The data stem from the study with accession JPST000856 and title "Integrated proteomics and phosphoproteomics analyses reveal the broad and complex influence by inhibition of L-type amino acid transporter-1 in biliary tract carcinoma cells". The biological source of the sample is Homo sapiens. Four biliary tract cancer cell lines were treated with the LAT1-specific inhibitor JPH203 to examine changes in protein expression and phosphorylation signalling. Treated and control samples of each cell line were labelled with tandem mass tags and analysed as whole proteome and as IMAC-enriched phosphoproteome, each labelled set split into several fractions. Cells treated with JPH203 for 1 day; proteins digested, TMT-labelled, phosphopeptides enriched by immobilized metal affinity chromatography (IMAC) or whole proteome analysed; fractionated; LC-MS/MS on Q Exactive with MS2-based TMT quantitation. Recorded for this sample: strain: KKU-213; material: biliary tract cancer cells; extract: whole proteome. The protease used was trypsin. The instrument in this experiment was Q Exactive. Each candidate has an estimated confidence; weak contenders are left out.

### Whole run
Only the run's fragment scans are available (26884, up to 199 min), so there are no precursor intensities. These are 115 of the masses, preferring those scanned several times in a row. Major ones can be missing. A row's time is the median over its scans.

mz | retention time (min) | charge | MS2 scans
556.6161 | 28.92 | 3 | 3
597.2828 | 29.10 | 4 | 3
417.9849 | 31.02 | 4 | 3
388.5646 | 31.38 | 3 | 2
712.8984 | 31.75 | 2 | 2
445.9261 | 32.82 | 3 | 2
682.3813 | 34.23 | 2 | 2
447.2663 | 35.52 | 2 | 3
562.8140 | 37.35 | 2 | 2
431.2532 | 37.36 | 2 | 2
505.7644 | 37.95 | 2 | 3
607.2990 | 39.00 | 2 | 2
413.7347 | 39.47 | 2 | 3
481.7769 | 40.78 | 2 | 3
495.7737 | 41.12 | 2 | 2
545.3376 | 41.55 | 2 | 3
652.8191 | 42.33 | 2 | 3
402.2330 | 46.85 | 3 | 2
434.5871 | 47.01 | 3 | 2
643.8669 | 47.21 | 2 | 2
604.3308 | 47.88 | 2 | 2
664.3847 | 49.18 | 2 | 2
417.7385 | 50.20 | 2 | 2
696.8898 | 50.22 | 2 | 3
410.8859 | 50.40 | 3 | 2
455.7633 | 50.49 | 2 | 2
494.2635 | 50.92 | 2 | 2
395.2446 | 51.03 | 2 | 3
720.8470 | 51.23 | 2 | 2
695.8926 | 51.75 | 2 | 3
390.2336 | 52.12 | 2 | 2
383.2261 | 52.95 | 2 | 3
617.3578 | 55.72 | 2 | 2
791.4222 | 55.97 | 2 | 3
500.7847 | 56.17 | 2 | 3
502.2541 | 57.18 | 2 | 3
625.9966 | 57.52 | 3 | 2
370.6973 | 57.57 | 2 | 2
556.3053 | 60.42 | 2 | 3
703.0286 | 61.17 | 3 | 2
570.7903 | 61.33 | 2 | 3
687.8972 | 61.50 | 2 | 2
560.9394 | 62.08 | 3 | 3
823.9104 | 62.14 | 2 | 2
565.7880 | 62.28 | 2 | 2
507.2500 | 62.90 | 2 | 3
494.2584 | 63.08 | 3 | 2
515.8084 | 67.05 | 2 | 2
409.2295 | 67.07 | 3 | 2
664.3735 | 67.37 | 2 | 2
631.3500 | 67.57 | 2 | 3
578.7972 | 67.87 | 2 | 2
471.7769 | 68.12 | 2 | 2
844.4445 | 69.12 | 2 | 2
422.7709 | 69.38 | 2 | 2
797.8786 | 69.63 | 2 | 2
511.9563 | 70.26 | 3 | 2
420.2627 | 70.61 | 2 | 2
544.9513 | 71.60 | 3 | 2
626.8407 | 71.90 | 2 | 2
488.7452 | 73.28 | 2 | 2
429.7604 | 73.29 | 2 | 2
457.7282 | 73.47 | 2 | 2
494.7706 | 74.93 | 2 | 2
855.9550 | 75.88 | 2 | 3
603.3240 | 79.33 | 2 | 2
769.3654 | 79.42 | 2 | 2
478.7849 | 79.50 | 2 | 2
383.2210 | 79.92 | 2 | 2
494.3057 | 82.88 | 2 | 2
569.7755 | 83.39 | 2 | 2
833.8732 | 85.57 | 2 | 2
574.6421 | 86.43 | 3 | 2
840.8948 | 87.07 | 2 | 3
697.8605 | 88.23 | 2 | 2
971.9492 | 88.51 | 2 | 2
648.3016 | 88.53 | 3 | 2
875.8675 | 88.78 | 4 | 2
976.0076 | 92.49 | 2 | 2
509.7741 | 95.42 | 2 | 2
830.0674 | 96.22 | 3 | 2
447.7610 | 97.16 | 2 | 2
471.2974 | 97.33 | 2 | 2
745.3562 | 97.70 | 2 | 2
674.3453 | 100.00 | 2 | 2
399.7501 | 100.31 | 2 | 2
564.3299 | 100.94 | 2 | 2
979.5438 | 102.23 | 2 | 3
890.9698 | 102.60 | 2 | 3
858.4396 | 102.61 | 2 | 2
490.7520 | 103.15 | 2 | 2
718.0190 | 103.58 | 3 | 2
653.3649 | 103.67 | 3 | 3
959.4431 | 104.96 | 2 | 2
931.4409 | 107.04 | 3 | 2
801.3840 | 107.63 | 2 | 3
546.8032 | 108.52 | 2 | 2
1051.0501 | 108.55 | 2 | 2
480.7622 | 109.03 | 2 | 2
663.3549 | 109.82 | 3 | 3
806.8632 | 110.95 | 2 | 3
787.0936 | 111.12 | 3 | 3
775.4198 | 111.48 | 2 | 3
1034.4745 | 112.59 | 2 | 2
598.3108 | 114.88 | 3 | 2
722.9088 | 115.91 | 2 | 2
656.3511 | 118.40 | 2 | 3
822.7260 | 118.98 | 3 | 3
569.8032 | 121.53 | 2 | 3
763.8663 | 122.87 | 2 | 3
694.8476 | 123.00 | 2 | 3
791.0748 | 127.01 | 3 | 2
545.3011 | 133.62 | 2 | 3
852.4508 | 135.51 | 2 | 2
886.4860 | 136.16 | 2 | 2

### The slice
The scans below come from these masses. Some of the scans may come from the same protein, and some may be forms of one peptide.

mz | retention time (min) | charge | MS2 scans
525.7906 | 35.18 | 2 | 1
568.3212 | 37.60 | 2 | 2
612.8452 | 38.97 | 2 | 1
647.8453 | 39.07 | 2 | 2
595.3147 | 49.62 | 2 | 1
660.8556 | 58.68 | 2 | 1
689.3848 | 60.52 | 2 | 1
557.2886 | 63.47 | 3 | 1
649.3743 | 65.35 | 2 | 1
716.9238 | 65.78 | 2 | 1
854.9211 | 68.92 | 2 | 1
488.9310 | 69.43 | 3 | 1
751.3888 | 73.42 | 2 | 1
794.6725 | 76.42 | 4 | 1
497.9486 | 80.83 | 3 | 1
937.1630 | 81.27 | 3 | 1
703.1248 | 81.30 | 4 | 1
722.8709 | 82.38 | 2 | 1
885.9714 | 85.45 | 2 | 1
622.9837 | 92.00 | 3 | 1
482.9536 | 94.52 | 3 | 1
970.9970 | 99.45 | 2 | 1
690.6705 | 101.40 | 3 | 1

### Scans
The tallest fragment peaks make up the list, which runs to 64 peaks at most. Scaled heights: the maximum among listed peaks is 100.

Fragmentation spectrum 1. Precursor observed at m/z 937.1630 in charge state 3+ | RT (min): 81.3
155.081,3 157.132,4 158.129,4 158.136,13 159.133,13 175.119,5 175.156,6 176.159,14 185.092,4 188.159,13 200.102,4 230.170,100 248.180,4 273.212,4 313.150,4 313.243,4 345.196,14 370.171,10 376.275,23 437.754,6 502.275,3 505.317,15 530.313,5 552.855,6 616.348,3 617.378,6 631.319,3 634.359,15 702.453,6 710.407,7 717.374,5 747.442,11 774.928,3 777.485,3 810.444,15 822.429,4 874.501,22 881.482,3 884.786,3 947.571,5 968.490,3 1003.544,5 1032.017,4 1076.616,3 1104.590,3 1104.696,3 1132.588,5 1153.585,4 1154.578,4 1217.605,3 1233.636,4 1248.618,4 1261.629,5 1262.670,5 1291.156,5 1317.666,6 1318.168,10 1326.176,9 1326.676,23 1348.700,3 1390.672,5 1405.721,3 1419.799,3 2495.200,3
Fragment assignments:
- 376.275: y1
- 505.317: y2
- 634.359: y3
- 747.442: y4
- 1104.696: y5
- 552.855: y5^2
- 617.378: y6^2
- 1419.799: y8
- 710.407: y8^2
- 774.928: y9^2
- 968.490: y12^2
- 822.429: y15^3
- 345.196: b1
- 702.453: b2
- 874.501: b4
- 437.754: b4^2
- 1003.544: b5
- 502.275: b5^2
- 1132.588: b6
- 1261.629: b7
- 631.319: b7^2
- 1390.672: b8
- 1032.017: b12^2
- 1217.605: b15^2
- 616.348: y3-H2O
- 1104.590: a6
- 1233.636: a7
- 530.313: internal K[+229.1629]GD
- 230.170: tag ion
Plausible peptides:
#1 [+229.1629]-DK[+229.1629]GDEEEEGEEK[+229.1629]LEEK[+229.1629], high
From: Calnexin (CANX, P27824)

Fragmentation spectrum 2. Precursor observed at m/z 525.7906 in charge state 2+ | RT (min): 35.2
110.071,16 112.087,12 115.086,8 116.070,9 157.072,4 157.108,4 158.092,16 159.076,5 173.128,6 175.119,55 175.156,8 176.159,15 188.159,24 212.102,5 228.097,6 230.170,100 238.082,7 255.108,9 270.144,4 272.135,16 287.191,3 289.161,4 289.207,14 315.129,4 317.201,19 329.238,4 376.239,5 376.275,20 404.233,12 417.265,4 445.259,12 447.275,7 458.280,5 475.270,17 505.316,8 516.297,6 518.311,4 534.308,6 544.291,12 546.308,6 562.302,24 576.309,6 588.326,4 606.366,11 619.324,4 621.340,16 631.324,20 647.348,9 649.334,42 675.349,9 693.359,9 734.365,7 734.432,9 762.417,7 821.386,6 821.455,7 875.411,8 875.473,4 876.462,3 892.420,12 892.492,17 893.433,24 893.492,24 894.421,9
Fragment assignments:
- 175.119: y1
- 289.161: y2
- 576.309: y5
- 647.348: y6
- 317.201: b1
- 404.233: b2
- 475.270: b3
- 562.302: b4
- 649.334: b5
- 762.417: b6
- 876.462: b7
- 157.108: y1-H2O
- 158.092: y1-NH3
- 272.135: y2-NH3
- 544.291: b4-H2O
- 631.324: b5-H2O
- 289.207: a1
- 376.239: a2
- 447.275: a3
- 534.308: a4
- 621.340: a5
- 112.087: imm R-NH3
- 230.170: tag ion
Plausible peptides:
#1 [+229.1629]-SSASSLNR, high
From: Eukaryotic translation initiation factor 4 gamma 3 (EIF4G3, O43432)

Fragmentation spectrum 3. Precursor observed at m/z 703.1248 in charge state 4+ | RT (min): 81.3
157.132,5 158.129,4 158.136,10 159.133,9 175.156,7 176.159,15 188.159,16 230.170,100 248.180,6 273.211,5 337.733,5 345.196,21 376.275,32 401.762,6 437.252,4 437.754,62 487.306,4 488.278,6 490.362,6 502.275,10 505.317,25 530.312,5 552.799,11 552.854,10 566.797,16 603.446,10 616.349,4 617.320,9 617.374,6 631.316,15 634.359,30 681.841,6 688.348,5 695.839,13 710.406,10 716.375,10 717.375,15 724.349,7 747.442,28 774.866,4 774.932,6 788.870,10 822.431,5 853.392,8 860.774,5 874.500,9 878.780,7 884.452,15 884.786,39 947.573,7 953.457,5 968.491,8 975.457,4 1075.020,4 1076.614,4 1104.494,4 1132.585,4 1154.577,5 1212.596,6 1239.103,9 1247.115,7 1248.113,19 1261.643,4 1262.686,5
The same neutral mass as scan 1, in a different charge state and at about the same time. Shared peaks include scan 1's y3, y4, y5^2, y6^2, y8^2, y9^2, y12^2 and y15^3.
Fragment assignments:
- 376.275: y1
- 505.317: y2
- 634.359: y3
- 747.442: y4
- 552.854: y5^2
- 617.374: y6^2
- 710.406: y8^2
- 774.932: y9^2
- 968.491: y12^2
- 822.431: y15^3
- 345.196: b1
- 874.500: b4
- 437.754: b4^2
- 502.275: b5^2
- 1132.585: b6
- 566.797: b6^2
- 631.316: b7^2
- 695.839: b8^2
- 724.349: b9^2
- 788.870: b10^2
- 853.392: b11^2
- 688.348: b12^3
- 487.306: y2-H2O
- 616.349: y3-H2O
- 530.312: internal K[+229.1629]GD
- 230.170: tag ion
Plausible peptides:
#1 [+229.1629]-DK[+229.1629]GDEEEEGEEK[+229.1629]LEEK[+229.1629], high
From: Calnexin (CANX, P27824)

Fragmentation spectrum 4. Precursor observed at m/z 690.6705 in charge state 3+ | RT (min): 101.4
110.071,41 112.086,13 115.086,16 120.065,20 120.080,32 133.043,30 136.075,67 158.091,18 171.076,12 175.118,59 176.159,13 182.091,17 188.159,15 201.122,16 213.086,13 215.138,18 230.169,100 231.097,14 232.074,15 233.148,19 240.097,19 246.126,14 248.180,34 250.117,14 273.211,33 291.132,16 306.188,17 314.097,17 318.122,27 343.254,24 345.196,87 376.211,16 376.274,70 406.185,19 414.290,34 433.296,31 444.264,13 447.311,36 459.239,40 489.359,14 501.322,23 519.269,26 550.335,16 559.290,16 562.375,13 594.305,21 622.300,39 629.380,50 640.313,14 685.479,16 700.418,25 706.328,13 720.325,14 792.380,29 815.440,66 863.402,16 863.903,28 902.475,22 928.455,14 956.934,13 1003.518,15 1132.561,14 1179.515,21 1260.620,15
Fragment assignments:
- 175.118: y1
- 406.185: y3
- 519.269: y4
- 792.380: y6
- 1179.515: y9
- 863.402: y13^2
- 345.196: b1
- 459.239: b2
- 622.300: b3
- 158.091: y1-NH3
- 318.122: y2-NH3
- 594.305: a3
- 112.086: imm R-NH3
- 133.043: imm C(cam)
- 136.075: imm Y
- 230.169: tag ion
- 863.903: y13^2 M+1
Plausible peptides:
#1 [+229.1629]-N[+0.9840]NYLREEEC[+57.0215]ILAC[+57.0215]R, high
From: Isoform 2 of Kunitz-type protease inhibitor 1 (SPINT1, O43278-2) (or a close relative)

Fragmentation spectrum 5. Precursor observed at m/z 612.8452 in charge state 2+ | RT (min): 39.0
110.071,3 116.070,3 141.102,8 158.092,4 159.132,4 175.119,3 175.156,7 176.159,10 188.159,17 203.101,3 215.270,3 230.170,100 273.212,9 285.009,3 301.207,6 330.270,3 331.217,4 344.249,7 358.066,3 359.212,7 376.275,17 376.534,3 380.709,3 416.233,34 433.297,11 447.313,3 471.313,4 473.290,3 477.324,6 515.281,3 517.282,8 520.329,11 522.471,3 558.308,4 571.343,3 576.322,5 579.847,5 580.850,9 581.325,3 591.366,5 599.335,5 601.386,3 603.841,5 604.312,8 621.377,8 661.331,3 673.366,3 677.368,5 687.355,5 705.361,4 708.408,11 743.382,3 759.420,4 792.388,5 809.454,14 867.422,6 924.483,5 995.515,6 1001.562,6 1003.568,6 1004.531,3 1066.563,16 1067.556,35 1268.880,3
Fragment assignments:
- 376.275: y1
- 433.297: y2
- 520.329: y3
- 621.377: y4
- 708.408: y5
- 809.454: y6
- 924.483: y7
- 301.207: b1
- 416.233: b2
- 517.282: b3
- 604.312: b4
- 705.361: b5
- 792.388: b6
- 687.355: b5-H2O
- 273.212: a1
- 576.322: a4
- 677.368: a5
- 603.841: precursor-H2O^2
- 230.170: tag ion
Plausible peptides:
#1 [+229.1629]-ADTSTSGK[+229.1629], high
From: TATA-binding protein-associated factor 172 (BTAF1, O14981)

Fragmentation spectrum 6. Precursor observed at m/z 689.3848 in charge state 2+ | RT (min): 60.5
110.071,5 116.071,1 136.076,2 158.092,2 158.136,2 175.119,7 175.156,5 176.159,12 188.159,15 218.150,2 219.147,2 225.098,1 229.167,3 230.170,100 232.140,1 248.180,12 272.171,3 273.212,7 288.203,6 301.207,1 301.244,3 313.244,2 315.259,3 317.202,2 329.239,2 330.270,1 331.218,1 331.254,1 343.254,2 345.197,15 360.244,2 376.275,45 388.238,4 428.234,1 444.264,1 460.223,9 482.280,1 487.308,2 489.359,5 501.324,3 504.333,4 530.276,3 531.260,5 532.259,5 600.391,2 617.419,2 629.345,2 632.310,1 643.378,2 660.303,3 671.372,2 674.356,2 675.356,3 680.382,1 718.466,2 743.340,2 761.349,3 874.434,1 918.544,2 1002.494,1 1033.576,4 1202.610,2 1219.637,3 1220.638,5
Fragment assignments:
- 376.275: y1
- 504.333: y2
- 617.419: y3
- 718.466: y4
- 918.544: y6
- 1033.576: y7
- 345.197: b1
- 460.223: b2
- 531.260: b3
- 660.303: b4
- 761.349: b5
- 874.434: b6
- 1002.494: b7
- 487.308: y2-NH3
- 600.391: y3-NH3
- 743.340: b5-H2O
- 317.202: a1
- 632.310: a4
- 680.382: precursor-H2O^2
- 230.170: tag ion
Plausible peptides:
#1 [+229.1629]-N[+0.9840]DAETLQK[+229.1629], high
From: Condensin complex subunit 3 (NCAPG, Q9BPX3)

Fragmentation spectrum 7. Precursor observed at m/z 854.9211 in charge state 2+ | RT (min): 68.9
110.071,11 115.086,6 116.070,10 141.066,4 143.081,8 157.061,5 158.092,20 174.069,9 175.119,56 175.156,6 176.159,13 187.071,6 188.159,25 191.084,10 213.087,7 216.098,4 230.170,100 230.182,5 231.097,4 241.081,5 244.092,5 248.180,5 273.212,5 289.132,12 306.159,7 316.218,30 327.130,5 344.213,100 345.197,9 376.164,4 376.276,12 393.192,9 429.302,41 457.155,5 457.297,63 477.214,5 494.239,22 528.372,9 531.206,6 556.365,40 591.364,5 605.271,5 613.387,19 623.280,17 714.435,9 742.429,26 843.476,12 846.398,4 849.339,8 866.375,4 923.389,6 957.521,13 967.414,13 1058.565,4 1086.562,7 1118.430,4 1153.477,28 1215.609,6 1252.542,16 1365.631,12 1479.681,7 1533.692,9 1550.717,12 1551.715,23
Fragment assignments:
- 175.119: y1
- 306.159: y2
- 393.192: y3
- 494.239: y4
- 623.280: y5
- 866.375: y7
- 967.414: y8
- 1153.477: y10
- 1252.542: y11
- 1365.631: y12
- 344.213: b1
- 457.297: b2
- 556.365: b3
- 613.387: b4
- 742.429: b5
- 843.476: b6
- 957.521: b7
- 1086.562: b8
- 1215.609: b9
- 158.092: y1-NH3
- 289.132: y2-NH3
- 376.164: y3-NH3
- 477.214: y4-NH3
- 605.271: y5-H2O
- 849.339: y7-NH3
- 316.218: a1
- 429.302: a2
- 528.372: a3
- 714.435: a5
- 1058.565: a8
- 187.071: internal GE
- 213.087: internal ET-H2O
- 216.098: internal TN
- 231.097: internal ET
- 244.092: internal NE
- 230.170: tag ion
Plausible peptides:
#1 [+229.1629]-NLVGETNEETSMR, high
From: ATP-dependent RNA helicase DHX8 (DHX8, Q14562)

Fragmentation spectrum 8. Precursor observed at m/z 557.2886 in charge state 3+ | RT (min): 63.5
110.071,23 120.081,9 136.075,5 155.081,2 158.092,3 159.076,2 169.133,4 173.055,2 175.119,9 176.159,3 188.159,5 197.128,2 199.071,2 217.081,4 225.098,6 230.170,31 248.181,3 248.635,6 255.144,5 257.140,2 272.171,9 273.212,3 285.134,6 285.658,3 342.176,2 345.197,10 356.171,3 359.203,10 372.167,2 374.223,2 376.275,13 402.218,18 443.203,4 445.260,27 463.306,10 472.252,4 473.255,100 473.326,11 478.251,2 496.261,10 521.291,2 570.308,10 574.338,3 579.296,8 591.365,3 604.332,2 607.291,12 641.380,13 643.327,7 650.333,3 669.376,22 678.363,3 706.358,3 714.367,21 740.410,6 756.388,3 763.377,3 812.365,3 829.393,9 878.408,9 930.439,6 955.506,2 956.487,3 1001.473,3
Fragment assignments:
- 175.119: y1
- 272.171: y2
- 359.203: y3
- 496.261: y4
- 248.635: y4^2
- 643.327: y5
- 714.367: y6
- 829.393: y7
- 930.439: y8
- 1001.473: y9
- 345.197: b1
- 402.218: b2
- 473.255: b3
- 570.308: b4
- 669.376: b5
- 740.410: b6
- 956.487: b8
- 158.092: y1-NH3
- 255.144: y2-NH3
- 342.176: y3-NH3
- 478.251: y4-H2O
- 812.365: y7-NH3
- 374.223: a2
- 445.260: a3
- 641.380: a5
- 169.133: internal PV-CO
- 197.128: internal PV
- 199.071: internal TN[+0.9840]-H2O
- 217.081: internal TN[+0.9840]
- 225.098: internal HS
- 257.140: internal FH-CO
- 285.134: internal FH
- 356.171: internal AFH
- 372.167: internal FHS
- 443.203: internal AFHS
- 110.071: imm H
- 120.081: imm F
- 230.170: tag ion
Plausible peptides:
#1 [+229.1629]-DGAPVATN[+0.9840]AFHSPR, high
From: GPI-anchor transamidase component PIGS (PIGS, Q96S52)

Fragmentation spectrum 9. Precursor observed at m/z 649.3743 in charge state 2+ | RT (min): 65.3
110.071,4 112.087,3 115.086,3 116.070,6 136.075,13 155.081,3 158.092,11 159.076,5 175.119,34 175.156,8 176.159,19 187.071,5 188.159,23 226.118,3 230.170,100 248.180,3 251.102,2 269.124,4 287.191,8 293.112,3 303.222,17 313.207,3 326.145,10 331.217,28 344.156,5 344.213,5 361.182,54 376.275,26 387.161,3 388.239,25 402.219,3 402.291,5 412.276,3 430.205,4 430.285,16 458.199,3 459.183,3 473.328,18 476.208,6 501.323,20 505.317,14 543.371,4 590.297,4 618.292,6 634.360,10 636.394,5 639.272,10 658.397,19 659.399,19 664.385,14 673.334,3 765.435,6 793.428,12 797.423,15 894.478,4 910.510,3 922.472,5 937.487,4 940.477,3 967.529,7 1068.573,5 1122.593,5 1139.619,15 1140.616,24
Fragment assignments:
- 376.275: y1
- 505.317: y2
- 634.360: y3
- 797.423: y4
- 910.510: y5
- 967.529: y6
- 331.217: b1
- 388.239: b2
- 501.323: b3
- 664.385: b4
- 793.428: b5
- 922.472: b6
- 303.222: a1
- 473.328: a3
- 636.394: a4
- 765.435: a5
- 894.478: a6
- 136.075: imm Y
- 230.170: tag ion
Plausible peptides:
#1 [+229.1629]-TGIYEEK[+229.1629], high
From: Calnexin (CANX, P27824)

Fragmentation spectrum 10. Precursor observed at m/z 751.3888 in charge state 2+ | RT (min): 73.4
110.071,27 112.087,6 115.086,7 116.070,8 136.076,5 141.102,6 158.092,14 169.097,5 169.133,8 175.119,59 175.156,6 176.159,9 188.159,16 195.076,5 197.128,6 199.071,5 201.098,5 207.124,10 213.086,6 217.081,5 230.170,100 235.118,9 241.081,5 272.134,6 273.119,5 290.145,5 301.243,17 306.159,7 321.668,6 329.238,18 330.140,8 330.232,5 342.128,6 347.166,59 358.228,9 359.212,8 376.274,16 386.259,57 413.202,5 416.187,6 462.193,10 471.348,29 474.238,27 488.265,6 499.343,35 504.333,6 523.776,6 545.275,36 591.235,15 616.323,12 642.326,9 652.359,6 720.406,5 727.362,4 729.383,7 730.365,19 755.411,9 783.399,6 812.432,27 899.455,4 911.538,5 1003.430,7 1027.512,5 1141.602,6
Fragment assignments: none made
Plausible peptides: unassigned

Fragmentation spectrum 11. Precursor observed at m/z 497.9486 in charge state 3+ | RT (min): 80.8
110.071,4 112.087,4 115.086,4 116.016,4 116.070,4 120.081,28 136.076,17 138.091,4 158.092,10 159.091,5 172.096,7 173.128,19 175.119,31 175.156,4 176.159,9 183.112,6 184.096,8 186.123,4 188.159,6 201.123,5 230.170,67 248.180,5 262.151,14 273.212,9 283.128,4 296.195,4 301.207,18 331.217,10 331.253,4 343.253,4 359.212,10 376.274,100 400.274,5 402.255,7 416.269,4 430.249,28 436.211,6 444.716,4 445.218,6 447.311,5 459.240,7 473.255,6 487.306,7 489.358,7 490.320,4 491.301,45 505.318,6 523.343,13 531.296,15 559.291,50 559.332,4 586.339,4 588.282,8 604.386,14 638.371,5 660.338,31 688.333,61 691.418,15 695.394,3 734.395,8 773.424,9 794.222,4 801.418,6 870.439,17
Fragment assignments:
- 376.274: y1
- 491.301: y2
- 604.386: y3
- 691.418: y4
- 301.207: b1
- 430.249: b2
- 559.291: b3
- 688.333: b4
- 801.418: b5
- 870.439: b6-H2O
- 273.212: a1
- 402.255: a2
- 531.296: a3
- 660.338: a4
- 773.424: a5
- 173.128: internal LS-CO
- 183.112: internal LS-H2O
- 201.123: internal LS
- 230.170: tag ion
Plausible peptides:
#1 [+229.1629]-AEEELSIDK[+229.1629], high
From: Eukaryotic translation initiation factor 4 gamma 3 (EIF4G3, O43432)

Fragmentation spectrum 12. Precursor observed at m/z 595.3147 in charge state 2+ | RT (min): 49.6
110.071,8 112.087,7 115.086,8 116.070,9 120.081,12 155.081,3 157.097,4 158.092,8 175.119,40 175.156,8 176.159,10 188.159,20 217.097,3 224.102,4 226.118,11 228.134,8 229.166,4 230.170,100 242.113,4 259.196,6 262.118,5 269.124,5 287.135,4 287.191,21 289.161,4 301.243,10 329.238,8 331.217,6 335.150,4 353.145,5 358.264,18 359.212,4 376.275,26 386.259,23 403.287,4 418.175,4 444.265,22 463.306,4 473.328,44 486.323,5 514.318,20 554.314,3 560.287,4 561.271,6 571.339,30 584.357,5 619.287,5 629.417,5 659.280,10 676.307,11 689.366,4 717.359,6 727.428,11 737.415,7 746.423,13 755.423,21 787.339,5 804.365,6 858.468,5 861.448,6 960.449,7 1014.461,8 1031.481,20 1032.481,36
Fragment assignments:
- 175.119: y1
- 619.287: y5
- 676.307: y6
- 804.365: y7
- 287.191: b1
- 386.259: b2
- 514.318: b3
- 571.339: b4
- 755.423: b6
- 158.092: y1-NH3
- 287.135: y2-NH3
- 418.175: y3-NH3
- 659.280: y6-NH3
- 787.339: y7-NH3
- 554.314: b4-NH3
- 737.415: b6-H2O
- 259.196: a1
- 358.264: a2
- 486.323: a3
- 727.428: a6
- 224.102: internal GPS-H2O
- 242.113: internal GPS
- 112.087: imm R-NH3
- 230.170: tag ion
Plausible peptides:
#1 [+229.1629]-GVQGPSMER, high
From: Isoform 2 of Kunitz-type protease inhibitor 1 (SPINT1, O43278-2)

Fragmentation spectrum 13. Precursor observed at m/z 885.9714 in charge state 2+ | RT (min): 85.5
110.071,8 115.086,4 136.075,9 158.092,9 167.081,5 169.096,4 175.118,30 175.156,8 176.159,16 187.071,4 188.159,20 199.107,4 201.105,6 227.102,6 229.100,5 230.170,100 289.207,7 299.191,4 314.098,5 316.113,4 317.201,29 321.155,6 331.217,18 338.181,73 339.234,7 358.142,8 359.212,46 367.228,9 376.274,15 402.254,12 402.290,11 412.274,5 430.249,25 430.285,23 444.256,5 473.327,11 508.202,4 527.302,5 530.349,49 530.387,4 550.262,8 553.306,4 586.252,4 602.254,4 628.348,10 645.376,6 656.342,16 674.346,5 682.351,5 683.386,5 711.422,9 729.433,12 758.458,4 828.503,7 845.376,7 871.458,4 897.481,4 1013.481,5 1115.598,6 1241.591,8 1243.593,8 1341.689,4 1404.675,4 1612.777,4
Fragment assignments:
- 376.274: y1
- 473.327: y2
- 530.349: y3
- 645.376: y4
- 758.458: y5
- 444.256: y6^2
- 1115.598: y8
- 1341.689: y10
- 359.212: b1
- 430.249: b2
- 527.302: b3
- 656.342: b4
- 1013.481: b7
- 1241.591: b9
- 628.348: y4-NH3
- 331.217: a1
- 402.254: a2
- 358.142: internal EPM
- 586.252: internal PMELD
- 230.170: tag ion
Plausible peptides:
#1 [+229.1629]-EAPEPMELDGPK[+229.1629], high
From: Signal transducer and activator of transcription 1-alpha/beta (STAT1, P42224)

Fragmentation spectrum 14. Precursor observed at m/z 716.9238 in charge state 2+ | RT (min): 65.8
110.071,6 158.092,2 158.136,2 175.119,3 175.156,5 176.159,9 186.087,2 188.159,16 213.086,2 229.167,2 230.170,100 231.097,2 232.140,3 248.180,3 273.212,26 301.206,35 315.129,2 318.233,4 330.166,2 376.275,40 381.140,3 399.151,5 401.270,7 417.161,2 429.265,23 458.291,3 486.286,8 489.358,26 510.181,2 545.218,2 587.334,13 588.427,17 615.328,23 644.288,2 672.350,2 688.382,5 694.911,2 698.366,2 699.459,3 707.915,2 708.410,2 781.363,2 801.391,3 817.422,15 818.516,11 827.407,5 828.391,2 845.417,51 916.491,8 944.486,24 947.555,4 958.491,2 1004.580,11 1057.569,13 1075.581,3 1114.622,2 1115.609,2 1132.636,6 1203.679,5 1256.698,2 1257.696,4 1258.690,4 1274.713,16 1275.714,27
Fragment assignments:
- 376.275: y1
- 489.358: y2
- 588.427: y3
- 818.516: y5
- 947.555: y6
- 1004.580: y7
- 1132.636: y8
- 301.206: b1
- 429.265: b2
- 486.286: b3
- 615.328: b4
- 845.417: b6
- 944.486: b7
- 1057.569: b8
- 699.459: y4-H2O
- 1114.622: y8-H2O
- 1115.609: y8-NH3
- 698.366: b5-H2O
- 827.407: b6-H2O
- 828.391: b6-NH3
- 273.212: a1
- 401.270: a2
- 458.291: a3
- 587.334: a4
- 817.422: a6
- 916.491: a7
- 707.915: precursor-H2O^2
- 708.410: precursor-NH3^2
- 158.092: internal QG-CO
- 186.087: internal QG
- 213.086: internal ET-H2O
- 231.097: internal ET
- 315.129: internal QGE
- 330.166: internal TEV
- 417.161: internal GETE
- 230.170: tag ion
Plausible peptides:
#1 [+229.1629]-AQGETEVLK[+229.1629], high
From: Ribosome biogenesis protein NSA2 homolog (NSA2, O95478)

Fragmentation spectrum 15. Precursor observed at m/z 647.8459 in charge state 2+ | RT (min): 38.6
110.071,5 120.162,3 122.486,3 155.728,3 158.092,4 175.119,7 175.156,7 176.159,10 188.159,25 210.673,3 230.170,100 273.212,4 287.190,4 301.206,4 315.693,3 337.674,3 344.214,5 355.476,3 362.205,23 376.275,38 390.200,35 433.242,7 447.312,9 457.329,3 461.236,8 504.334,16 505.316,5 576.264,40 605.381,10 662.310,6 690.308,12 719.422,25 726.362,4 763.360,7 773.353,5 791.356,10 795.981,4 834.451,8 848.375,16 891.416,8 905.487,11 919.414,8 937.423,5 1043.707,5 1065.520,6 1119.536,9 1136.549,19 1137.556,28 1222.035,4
Fragment assignments:
- 376.275: y1
- 447.312: y2
- 504.334: y3
- 605.381: y4
- 719.422: y5
- 834.451: y6
- 905.487: y7
- 390.200: b1
- 461.236: b2
- 576.264: b3
- 690.308: b4
- 791.356: b5
- 848.375: b6
- 919.414: b7
- 362.205: a1
- 433.242: a2
- 662.310: a4
- 763.360: a5
- 891.416: a7
- 230.170: tag ion
Plausible peptides:
#1 [+229.1629]-C[+57.0215]ADNTGAK[+229.1629], high
From: Large ribosomal subunit protein uL14 (RPL23, P62829)

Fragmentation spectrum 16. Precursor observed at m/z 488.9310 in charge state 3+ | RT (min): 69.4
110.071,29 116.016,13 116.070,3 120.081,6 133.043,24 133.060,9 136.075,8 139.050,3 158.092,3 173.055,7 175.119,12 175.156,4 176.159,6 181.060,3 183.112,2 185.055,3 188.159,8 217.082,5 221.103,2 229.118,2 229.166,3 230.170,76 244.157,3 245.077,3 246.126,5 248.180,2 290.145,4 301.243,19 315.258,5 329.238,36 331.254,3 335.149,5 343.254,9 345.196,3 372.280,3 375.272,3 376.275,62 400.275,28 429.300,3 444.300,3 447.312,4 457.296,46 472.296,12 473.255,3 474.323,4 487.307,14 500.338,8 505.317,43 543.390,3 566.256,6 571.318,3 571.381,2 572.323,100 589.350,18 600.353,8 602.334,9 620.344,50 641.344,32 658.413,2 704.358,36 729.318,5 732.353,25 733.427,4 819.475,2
Fragment assignments:
- 376.275: y1
- 505.317: y2
- 620.344: y3
- 733.427: y4
- 329.238: b1
- 400.275: b2
- 457.296: b3
- 572.323: b4
- 732.353: b5
- 487.307: y2-H2O
- 244.157: y2-H2O^2
- 602.334: y3-H2O
- 301.243: a1
- 372.280: a2
- 429.300: a3
- 704.358: a5
- 173.055: internal GD
- 217.082: internal DE-CO
- 229.118: internal LD
- 245.077: internal DE
- 133.043: imm C(cam)
- 230.170: tag ion
Plausible peptides:
#1 [+229.1629]-VAGDC[+57.0215]LDEK[+229.1629], high
From: Leucine-rich repeat-containing protein 59 (LRRC59, Q96AG4)

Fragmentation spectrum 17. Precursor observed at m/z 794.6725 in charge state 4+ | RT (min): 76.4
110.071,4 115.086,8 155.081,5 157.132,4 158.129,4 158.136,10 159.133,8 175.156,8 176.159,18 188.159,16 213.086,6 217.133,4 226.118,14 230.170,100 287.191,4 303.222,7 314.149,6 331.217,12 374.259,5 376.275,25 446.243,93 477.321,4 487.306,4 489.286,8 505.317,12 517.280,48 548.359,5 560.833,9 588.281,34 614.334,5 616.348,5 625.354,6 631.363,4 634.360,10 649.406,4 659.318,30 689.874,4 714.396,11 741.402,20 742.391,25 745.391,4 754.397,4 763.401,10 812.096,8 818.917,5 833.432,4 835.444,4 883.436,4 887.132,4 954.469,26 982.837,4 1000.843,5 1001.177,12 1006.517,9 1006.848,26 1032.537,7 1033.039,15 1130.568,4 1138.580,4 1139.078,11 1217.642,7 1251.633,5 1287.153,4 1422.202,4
Fragment assignments:
- 376.275: y1
- 505.317: y2
- 634.360: y3
- 763.401: y4
- 560.833: y5^2
- 625.354: y6^2
- 689.874: y7^2
- 754.397: y8^2
- 818.917: y9^2
- 883.436: y10^2
- 741.402: y12^3
- 1217.642: y14^2
- 812.096: y14^3
- 887.132: y16^3
- 331.217: b1
- 446.243: b2
- 517.280: b3
- 614.334: b4
- 742.391: b5
- 954.469: b7
- 487.306: y2-H2O
- 616.348: y3-H2O
- 745.391: y4-H2O
- 303.222: a1
- 489.286: a3
- 714.396: a5
- 213.086: internal PD
- 226.118: internal PQ
- 230.170: tag ion
Plausible peptides:
#1 [+229.1629]-TDAPQPDVK[+229.1629]EEEEEK[+229.1629]EEEK[+229.1629], high
From: Calnexin (CANX, P27824)

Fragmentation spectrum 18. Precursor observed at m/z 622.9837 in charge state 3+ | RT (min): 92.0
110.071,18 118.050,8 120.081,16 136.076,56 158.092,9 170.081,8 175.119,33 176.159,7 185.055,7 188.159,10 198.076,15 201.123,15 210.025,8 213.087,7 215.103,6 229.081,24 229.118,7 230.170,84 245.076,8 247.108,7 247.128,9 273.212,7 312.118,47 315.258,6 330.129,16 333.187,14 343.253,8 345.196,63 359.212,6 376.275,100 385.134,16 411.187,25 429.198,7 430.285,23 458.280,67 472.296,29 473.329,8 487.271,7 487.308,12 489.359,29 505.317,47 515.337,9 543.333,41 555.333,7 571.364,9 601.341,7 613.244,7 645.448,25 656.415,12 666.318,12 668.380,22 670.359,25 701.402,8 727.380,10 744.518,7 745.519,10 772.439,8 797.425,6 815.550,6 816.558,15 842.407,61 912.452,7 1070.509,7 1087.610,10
Fragment assignments:
- 376.275: y1
- 505.317: y2
- 668.380: y3
- 797.425: y4
- 912.452: y5
- 345.196: b1
- 458.280: b2
- 555.333: b3
- 670.359: b4
- 727.380: b5
- 842.407: b6
- 1070.509: b8
- 487.308: y2-H2O
- 430.285: a2
- 201.123: internal DI-CO
- 213.087: internal PN[+0.9840]
- 229.118: internal DI
- 245.076: internal DE
- 385.134: internal PN[+0.9840]GD
- 613.244: internal PN[+0.9840]GDID
- 136.076: imm Y
- 230.170: tag ion
Plausible peptides:
#1 [+229.1629]-DLPN[+0.9840]GDIDEYEK[+229.1629], high
From: ATP-dependent RNA helicase DDX50 (DDX50, Q9BQ39)

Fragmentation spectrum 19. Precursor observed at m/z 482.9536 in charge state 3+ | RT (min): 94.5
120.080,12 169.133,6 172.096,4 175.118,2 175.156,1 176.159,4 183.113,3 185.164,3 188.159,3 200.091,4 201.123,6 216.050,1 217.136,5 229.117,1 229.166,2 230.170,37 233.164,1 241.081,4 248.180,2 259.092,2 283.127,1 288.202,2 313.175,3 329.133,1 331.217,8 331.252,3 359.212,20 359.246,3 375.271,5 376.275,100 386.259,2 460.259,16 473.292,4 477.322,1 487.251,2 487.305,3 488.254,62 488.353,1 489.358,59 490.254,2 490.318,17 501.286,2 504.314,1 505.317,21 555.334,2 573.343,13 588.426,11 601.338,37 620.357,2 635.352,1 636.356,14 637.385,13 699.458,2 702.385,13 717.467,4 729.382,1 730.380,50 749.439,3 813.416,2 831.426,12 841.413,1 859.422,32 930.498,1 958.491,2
Fragment assignments:
- 376.275: y1
- 489.358: y2
- 588.426: y3
- 717.467: y4
- 359.212: b1
- 488.254: b2
- 601.338: b3
- 730.380: b4
- 859.422: b5
- 958.491: b6
- 699.458: y4-H2O
- 841.413: b5-H2O
- 331.217: a1
- 460.259: a2
- 573.343: a3
- 702.385: a4
- 831.426: a5
- 930.498: a6
- 201.123: internal EV-CO
- 229.117: internal EV
- 241.081: internal EE-H2O
- 259.092: internal EE
- 230.170: tag ion
Plausible peptides:
#1 [+229.1629]-EELEEVIK[+229.1629], high
From: Proteasome subunit alpha type-5 (PSMA5, P28066)

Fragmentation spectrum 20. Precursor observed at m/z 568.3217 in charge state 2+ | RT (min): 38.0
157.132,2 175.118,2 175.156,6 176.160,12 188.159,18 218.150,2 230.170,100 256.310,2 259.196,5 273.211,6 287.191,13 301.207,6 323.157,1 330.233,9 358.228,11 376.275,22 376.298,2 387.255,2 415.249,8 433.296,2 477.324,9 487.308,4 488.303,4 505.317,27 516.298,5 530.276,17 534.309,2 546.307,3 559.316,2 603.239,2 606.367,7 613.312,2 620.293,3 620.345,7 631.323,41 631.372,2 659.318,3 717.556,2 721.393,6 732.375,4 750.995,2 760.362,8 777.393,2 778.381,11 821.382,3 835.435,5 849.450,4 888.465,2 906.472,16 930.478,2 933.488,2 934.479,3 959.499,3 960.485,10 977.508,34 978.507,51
Fragment assignments:
- 376.275: y1
- 505.317: y2
- 620.345: y3
- 721.393: y4
- 849.450: y6
- 287.191: b1
- 358.228: b2
- 415.249: b3
- 516.298: b4
- 631.323: b5
- 760.362: b6
- 487.308: y2-H2O
- 613.312: b5-H2O
- 259.196: a1
- 330.233: a2
- 387.255: a3
- 488.303: a4
- 732.375: a6
- 559.316: precursor-H2O^2
- 230.170: tag ion
Plausible peptides:
#1 [+229.1629]-GAGTDEK[+229.1629], medium
From: Annexin A6 (ANXA6, P08133), if the peptide is right

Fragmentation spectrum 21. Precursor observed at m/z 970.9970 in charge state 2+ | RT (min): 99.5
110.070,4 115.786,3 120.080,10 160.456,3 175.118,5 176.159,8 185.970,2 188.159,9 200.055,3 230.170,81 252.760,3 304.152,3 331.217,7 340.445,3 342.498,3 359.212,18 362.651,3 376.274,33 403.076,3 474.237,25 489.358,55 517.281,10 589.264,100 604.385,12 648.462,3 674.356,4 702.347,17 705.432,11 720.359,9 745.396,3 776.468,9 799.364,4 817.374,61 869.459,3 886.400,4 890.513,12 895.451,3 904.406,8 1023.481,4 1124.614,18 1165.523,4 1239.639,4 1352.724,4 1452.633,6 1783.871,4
Fragment assignments:
- 376.274: y1
- 489.358: y2
- 604.385: y3
- 705.432: y4
- 776.468: y5
- 890.513: y6
- 1124.614: y8
- 1239.639: y9
- 1352.724: y10
- 359.212: b1
- 474.237: b2
- 589.264: b3
- 702.347: b4
- 817.374: b5
- 904.406: b6
- 1165.523: b8
- 1452.633: b11
- 799.364: b5-H2O
- 886.400: b6-H2O
- 331.217: a1
- 674.356: a4
- 120.080: imm F
- 230.170: tag ion
Plausible peptides:
#1 [+229.1629]-EDDLN[+0.9840]SFNATDLK[+229.1629], high
From: Leukotriene A-4 hydrolase (LTA4H, P09960)

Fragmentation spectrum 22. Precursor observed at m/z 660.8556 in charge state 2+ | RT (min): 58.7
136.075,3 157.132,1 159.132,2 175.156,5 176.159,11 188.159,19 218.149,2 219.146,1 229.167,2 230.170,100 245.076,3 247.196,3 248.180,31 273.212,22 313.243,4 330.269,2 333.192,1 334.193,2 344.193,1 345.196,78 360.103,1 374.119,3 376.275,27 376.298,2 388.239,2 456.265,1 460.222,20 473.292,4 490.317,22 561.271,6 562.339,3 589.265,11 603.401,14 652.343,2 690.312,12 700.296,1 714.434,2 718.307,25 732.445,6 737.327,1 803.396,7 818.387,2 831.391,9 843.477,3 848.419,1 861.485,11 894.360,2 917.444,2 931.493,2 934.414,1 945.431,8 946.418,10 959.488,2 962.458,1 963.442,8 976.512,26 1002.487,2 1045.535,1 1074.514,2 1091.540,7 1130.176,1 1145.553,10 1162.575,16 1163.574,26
Fragment assignments:
- 376.275: y1
- 490.317: y2
- 603.401: y3
- 732.445: y4
- 861.485: y5
- 976.512: y6
- 345.196: b1
- 460.222: b2
- 589.265: b3
- 718.307: b4
- 831.391: b5
- 945.431: b6
- 473.292: y2-NH3
- 714.434: y4-H2O
- 843.477: y5-H2O
- 959.488: y6-NH3
- 700.296: b4-H2O
- 561.271: a3
- 690.312: a4
- 803.396: a5
- 917.444: a6
- 652.343: precursor-NH3^2
- 245.076: internal DE
- 374.119: internal DEE
- 230.170: tag ion
Plausible peptides:
#1 [+229.1629]-N[+0.9840]DEELNK[+229.1629], high
From: Histone H2AX (H2AX, P16104) (or a close relative)

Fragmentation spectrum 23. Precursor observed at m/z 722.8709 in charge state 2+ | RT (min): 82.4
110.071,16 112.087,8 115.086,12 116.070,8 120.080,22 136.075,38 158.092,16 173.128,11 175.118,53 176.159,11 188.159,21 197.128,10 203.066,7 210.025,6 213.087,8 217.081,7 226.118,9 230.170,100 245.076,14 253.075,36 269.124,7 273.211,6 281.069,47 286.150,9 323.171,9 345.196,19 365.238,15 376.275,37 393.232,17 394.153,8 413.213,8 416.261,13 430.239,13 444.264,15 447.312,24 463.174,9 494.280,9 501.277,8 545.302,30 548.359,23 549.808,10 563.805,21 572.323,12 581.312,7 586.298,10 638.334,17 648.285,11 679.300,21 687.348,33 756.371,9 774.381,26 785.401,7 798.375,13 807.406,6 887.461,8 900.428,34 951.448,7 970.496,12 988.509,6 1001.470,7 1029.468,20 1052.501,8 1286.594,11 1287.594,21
Fragment assignments:
- 175.118: y1
- 416.261: y3
- 545.302: y4
- 951.448: y8
- 1052.501: y9
- 393.232: b1
- 494.280: b2
- 581.312: b3
- 638.334: b4
- 785.401: b5
- 900.428: b6
- 1029.468: b7
- 158.092: y1-NH3
- 286.150: y2-NH3
- 365.238: a1
- 1001.470: a7
- 112.087: imm R-NH3
- 120.080: imm F
- 136.075: imm Y
- 230.170: tag ion
Plausible peptides:
#1 [+229.1629]-YTSGFDELQR, fairly high
From: Isoform 2 of Kunitz-type protease inhibitor 1 (SPINT1, O43278-2) (or a close relative)

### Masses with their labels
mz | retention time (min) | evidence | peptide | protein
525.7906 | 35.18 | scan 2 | [+229.1629]-SSASSLNR | EIF4G3
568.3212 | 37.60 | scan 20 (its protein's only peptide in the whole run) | [+229.1629]-GAGTDEK[+229.1629] (uncertain) | ANXA6, if the peptide is right (rests on one peptide)
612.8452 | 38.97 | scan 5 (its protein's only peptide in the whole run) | [+229.1629]-ADTSTSGK[+229.1629] | BTAF1 (rests on one peptide)
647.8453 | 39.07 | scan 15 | [+229.1629]-C[+57.0215]ADNTGAK[+229.1629] | RPL23
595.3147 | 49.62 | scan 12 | [+229.1629]-GVQGPSMER | SPINT1
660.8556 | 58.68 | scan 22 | [+229.1629]-N[+0.9840]DEELNK[+229.1629] | H2AX (or a close relative)
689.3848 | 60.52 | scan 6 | [+229.1629]-N[+0.9840]DAETLQK[+229.1629] | NCAPG
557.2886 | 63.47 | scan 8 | [+229.1629]-DGAPVATN[+0.9840]AFHSPR | PIGS
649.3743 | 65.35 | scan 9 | [+229.1629]-TGIYEEK[+229.1629] | CANX
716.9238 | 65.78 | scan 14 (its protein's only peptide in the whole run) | [+229.1629]-AQGETEVLK[+229.1629] | NSA2 (rests on one peptide)
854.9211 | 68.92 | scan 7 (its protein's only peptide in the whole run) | [+229.1629]-NLVGETNEETSMR | DHX8 (rests on one peptide)
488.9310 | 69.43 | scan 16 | [+229.1629]-VAGDC[+57.0215]LDEK[+229.1629] | LRRC59
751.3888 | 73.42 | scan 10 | no label | -
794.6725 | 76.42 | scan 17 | [+229.1629]-TDAPQPDVK[+229.1629]EEEEEK[+229.1629]EEEK[+229.1629] | CANX
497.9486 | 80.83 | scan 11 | [+229.1629]-AEEELSIDK[+229.1629] | EIF4G3
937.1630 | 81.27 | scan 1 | [+229.1629]-DK[+229.1629]GDEEEEGEEK[+229.1629]LEEK[+229.1629] | CANX
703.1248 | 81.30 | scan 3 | [+229.1629]-DK[+229.1629]GDEEEEGEEK[+229.1629]LEEK[+229.1629] | CANX
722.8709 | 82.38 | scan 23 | [+229.1629]-YTSGFDELQR | SPINT1 (or a close relative)
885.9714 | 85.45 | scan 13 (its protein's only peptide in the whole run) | [+229.1629]-EAPEPMELDGPK[+229.1629] | STAT1 (rests on one peptide)
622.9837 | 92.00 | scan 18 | [+229.1629]-DLPN[+0.9840]GDIDEYEK[+229.1629] | DDX50
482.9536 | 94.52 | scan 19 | [+229.1629]-EELEEVIK[+229.1629] | PSMA5
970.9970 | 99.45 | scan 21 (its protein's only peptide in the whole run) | [+229.1629]-EDDLN[+0.9840]SFNATDLK[+229.1629] | LTA4H (rests on one peptide)
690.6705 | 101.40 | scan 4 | [+229.1629]-N[+0.9840]NYLREEEC[+57.0215]ILAC[+57.0215]R | SPINT1 (or a close relative)

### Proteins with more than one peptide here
- Scans 1, 3, 9 and 17: 3 peptides of Calnexin (CANX, P27824). These scans cover residues 211-217 and 517-551 of its 592 residues.
- Scans 2 and 11: 2 peptides of Eukaryotic translation initiation factor 4 gamma 3 (EIF4G3, O43432). These scans cover residues 531-539 and 1093-1100 of its 1585 residues.
- Scans 4, 12 and 23: 3 peptides of Isoform 2 of Kunitz-type protease inhibitor 1 (SPINT1, O43278-2). These scans cover residues 288-310 and 356-365 of its 513 residues. 2 of the peptides could also come from a close relative.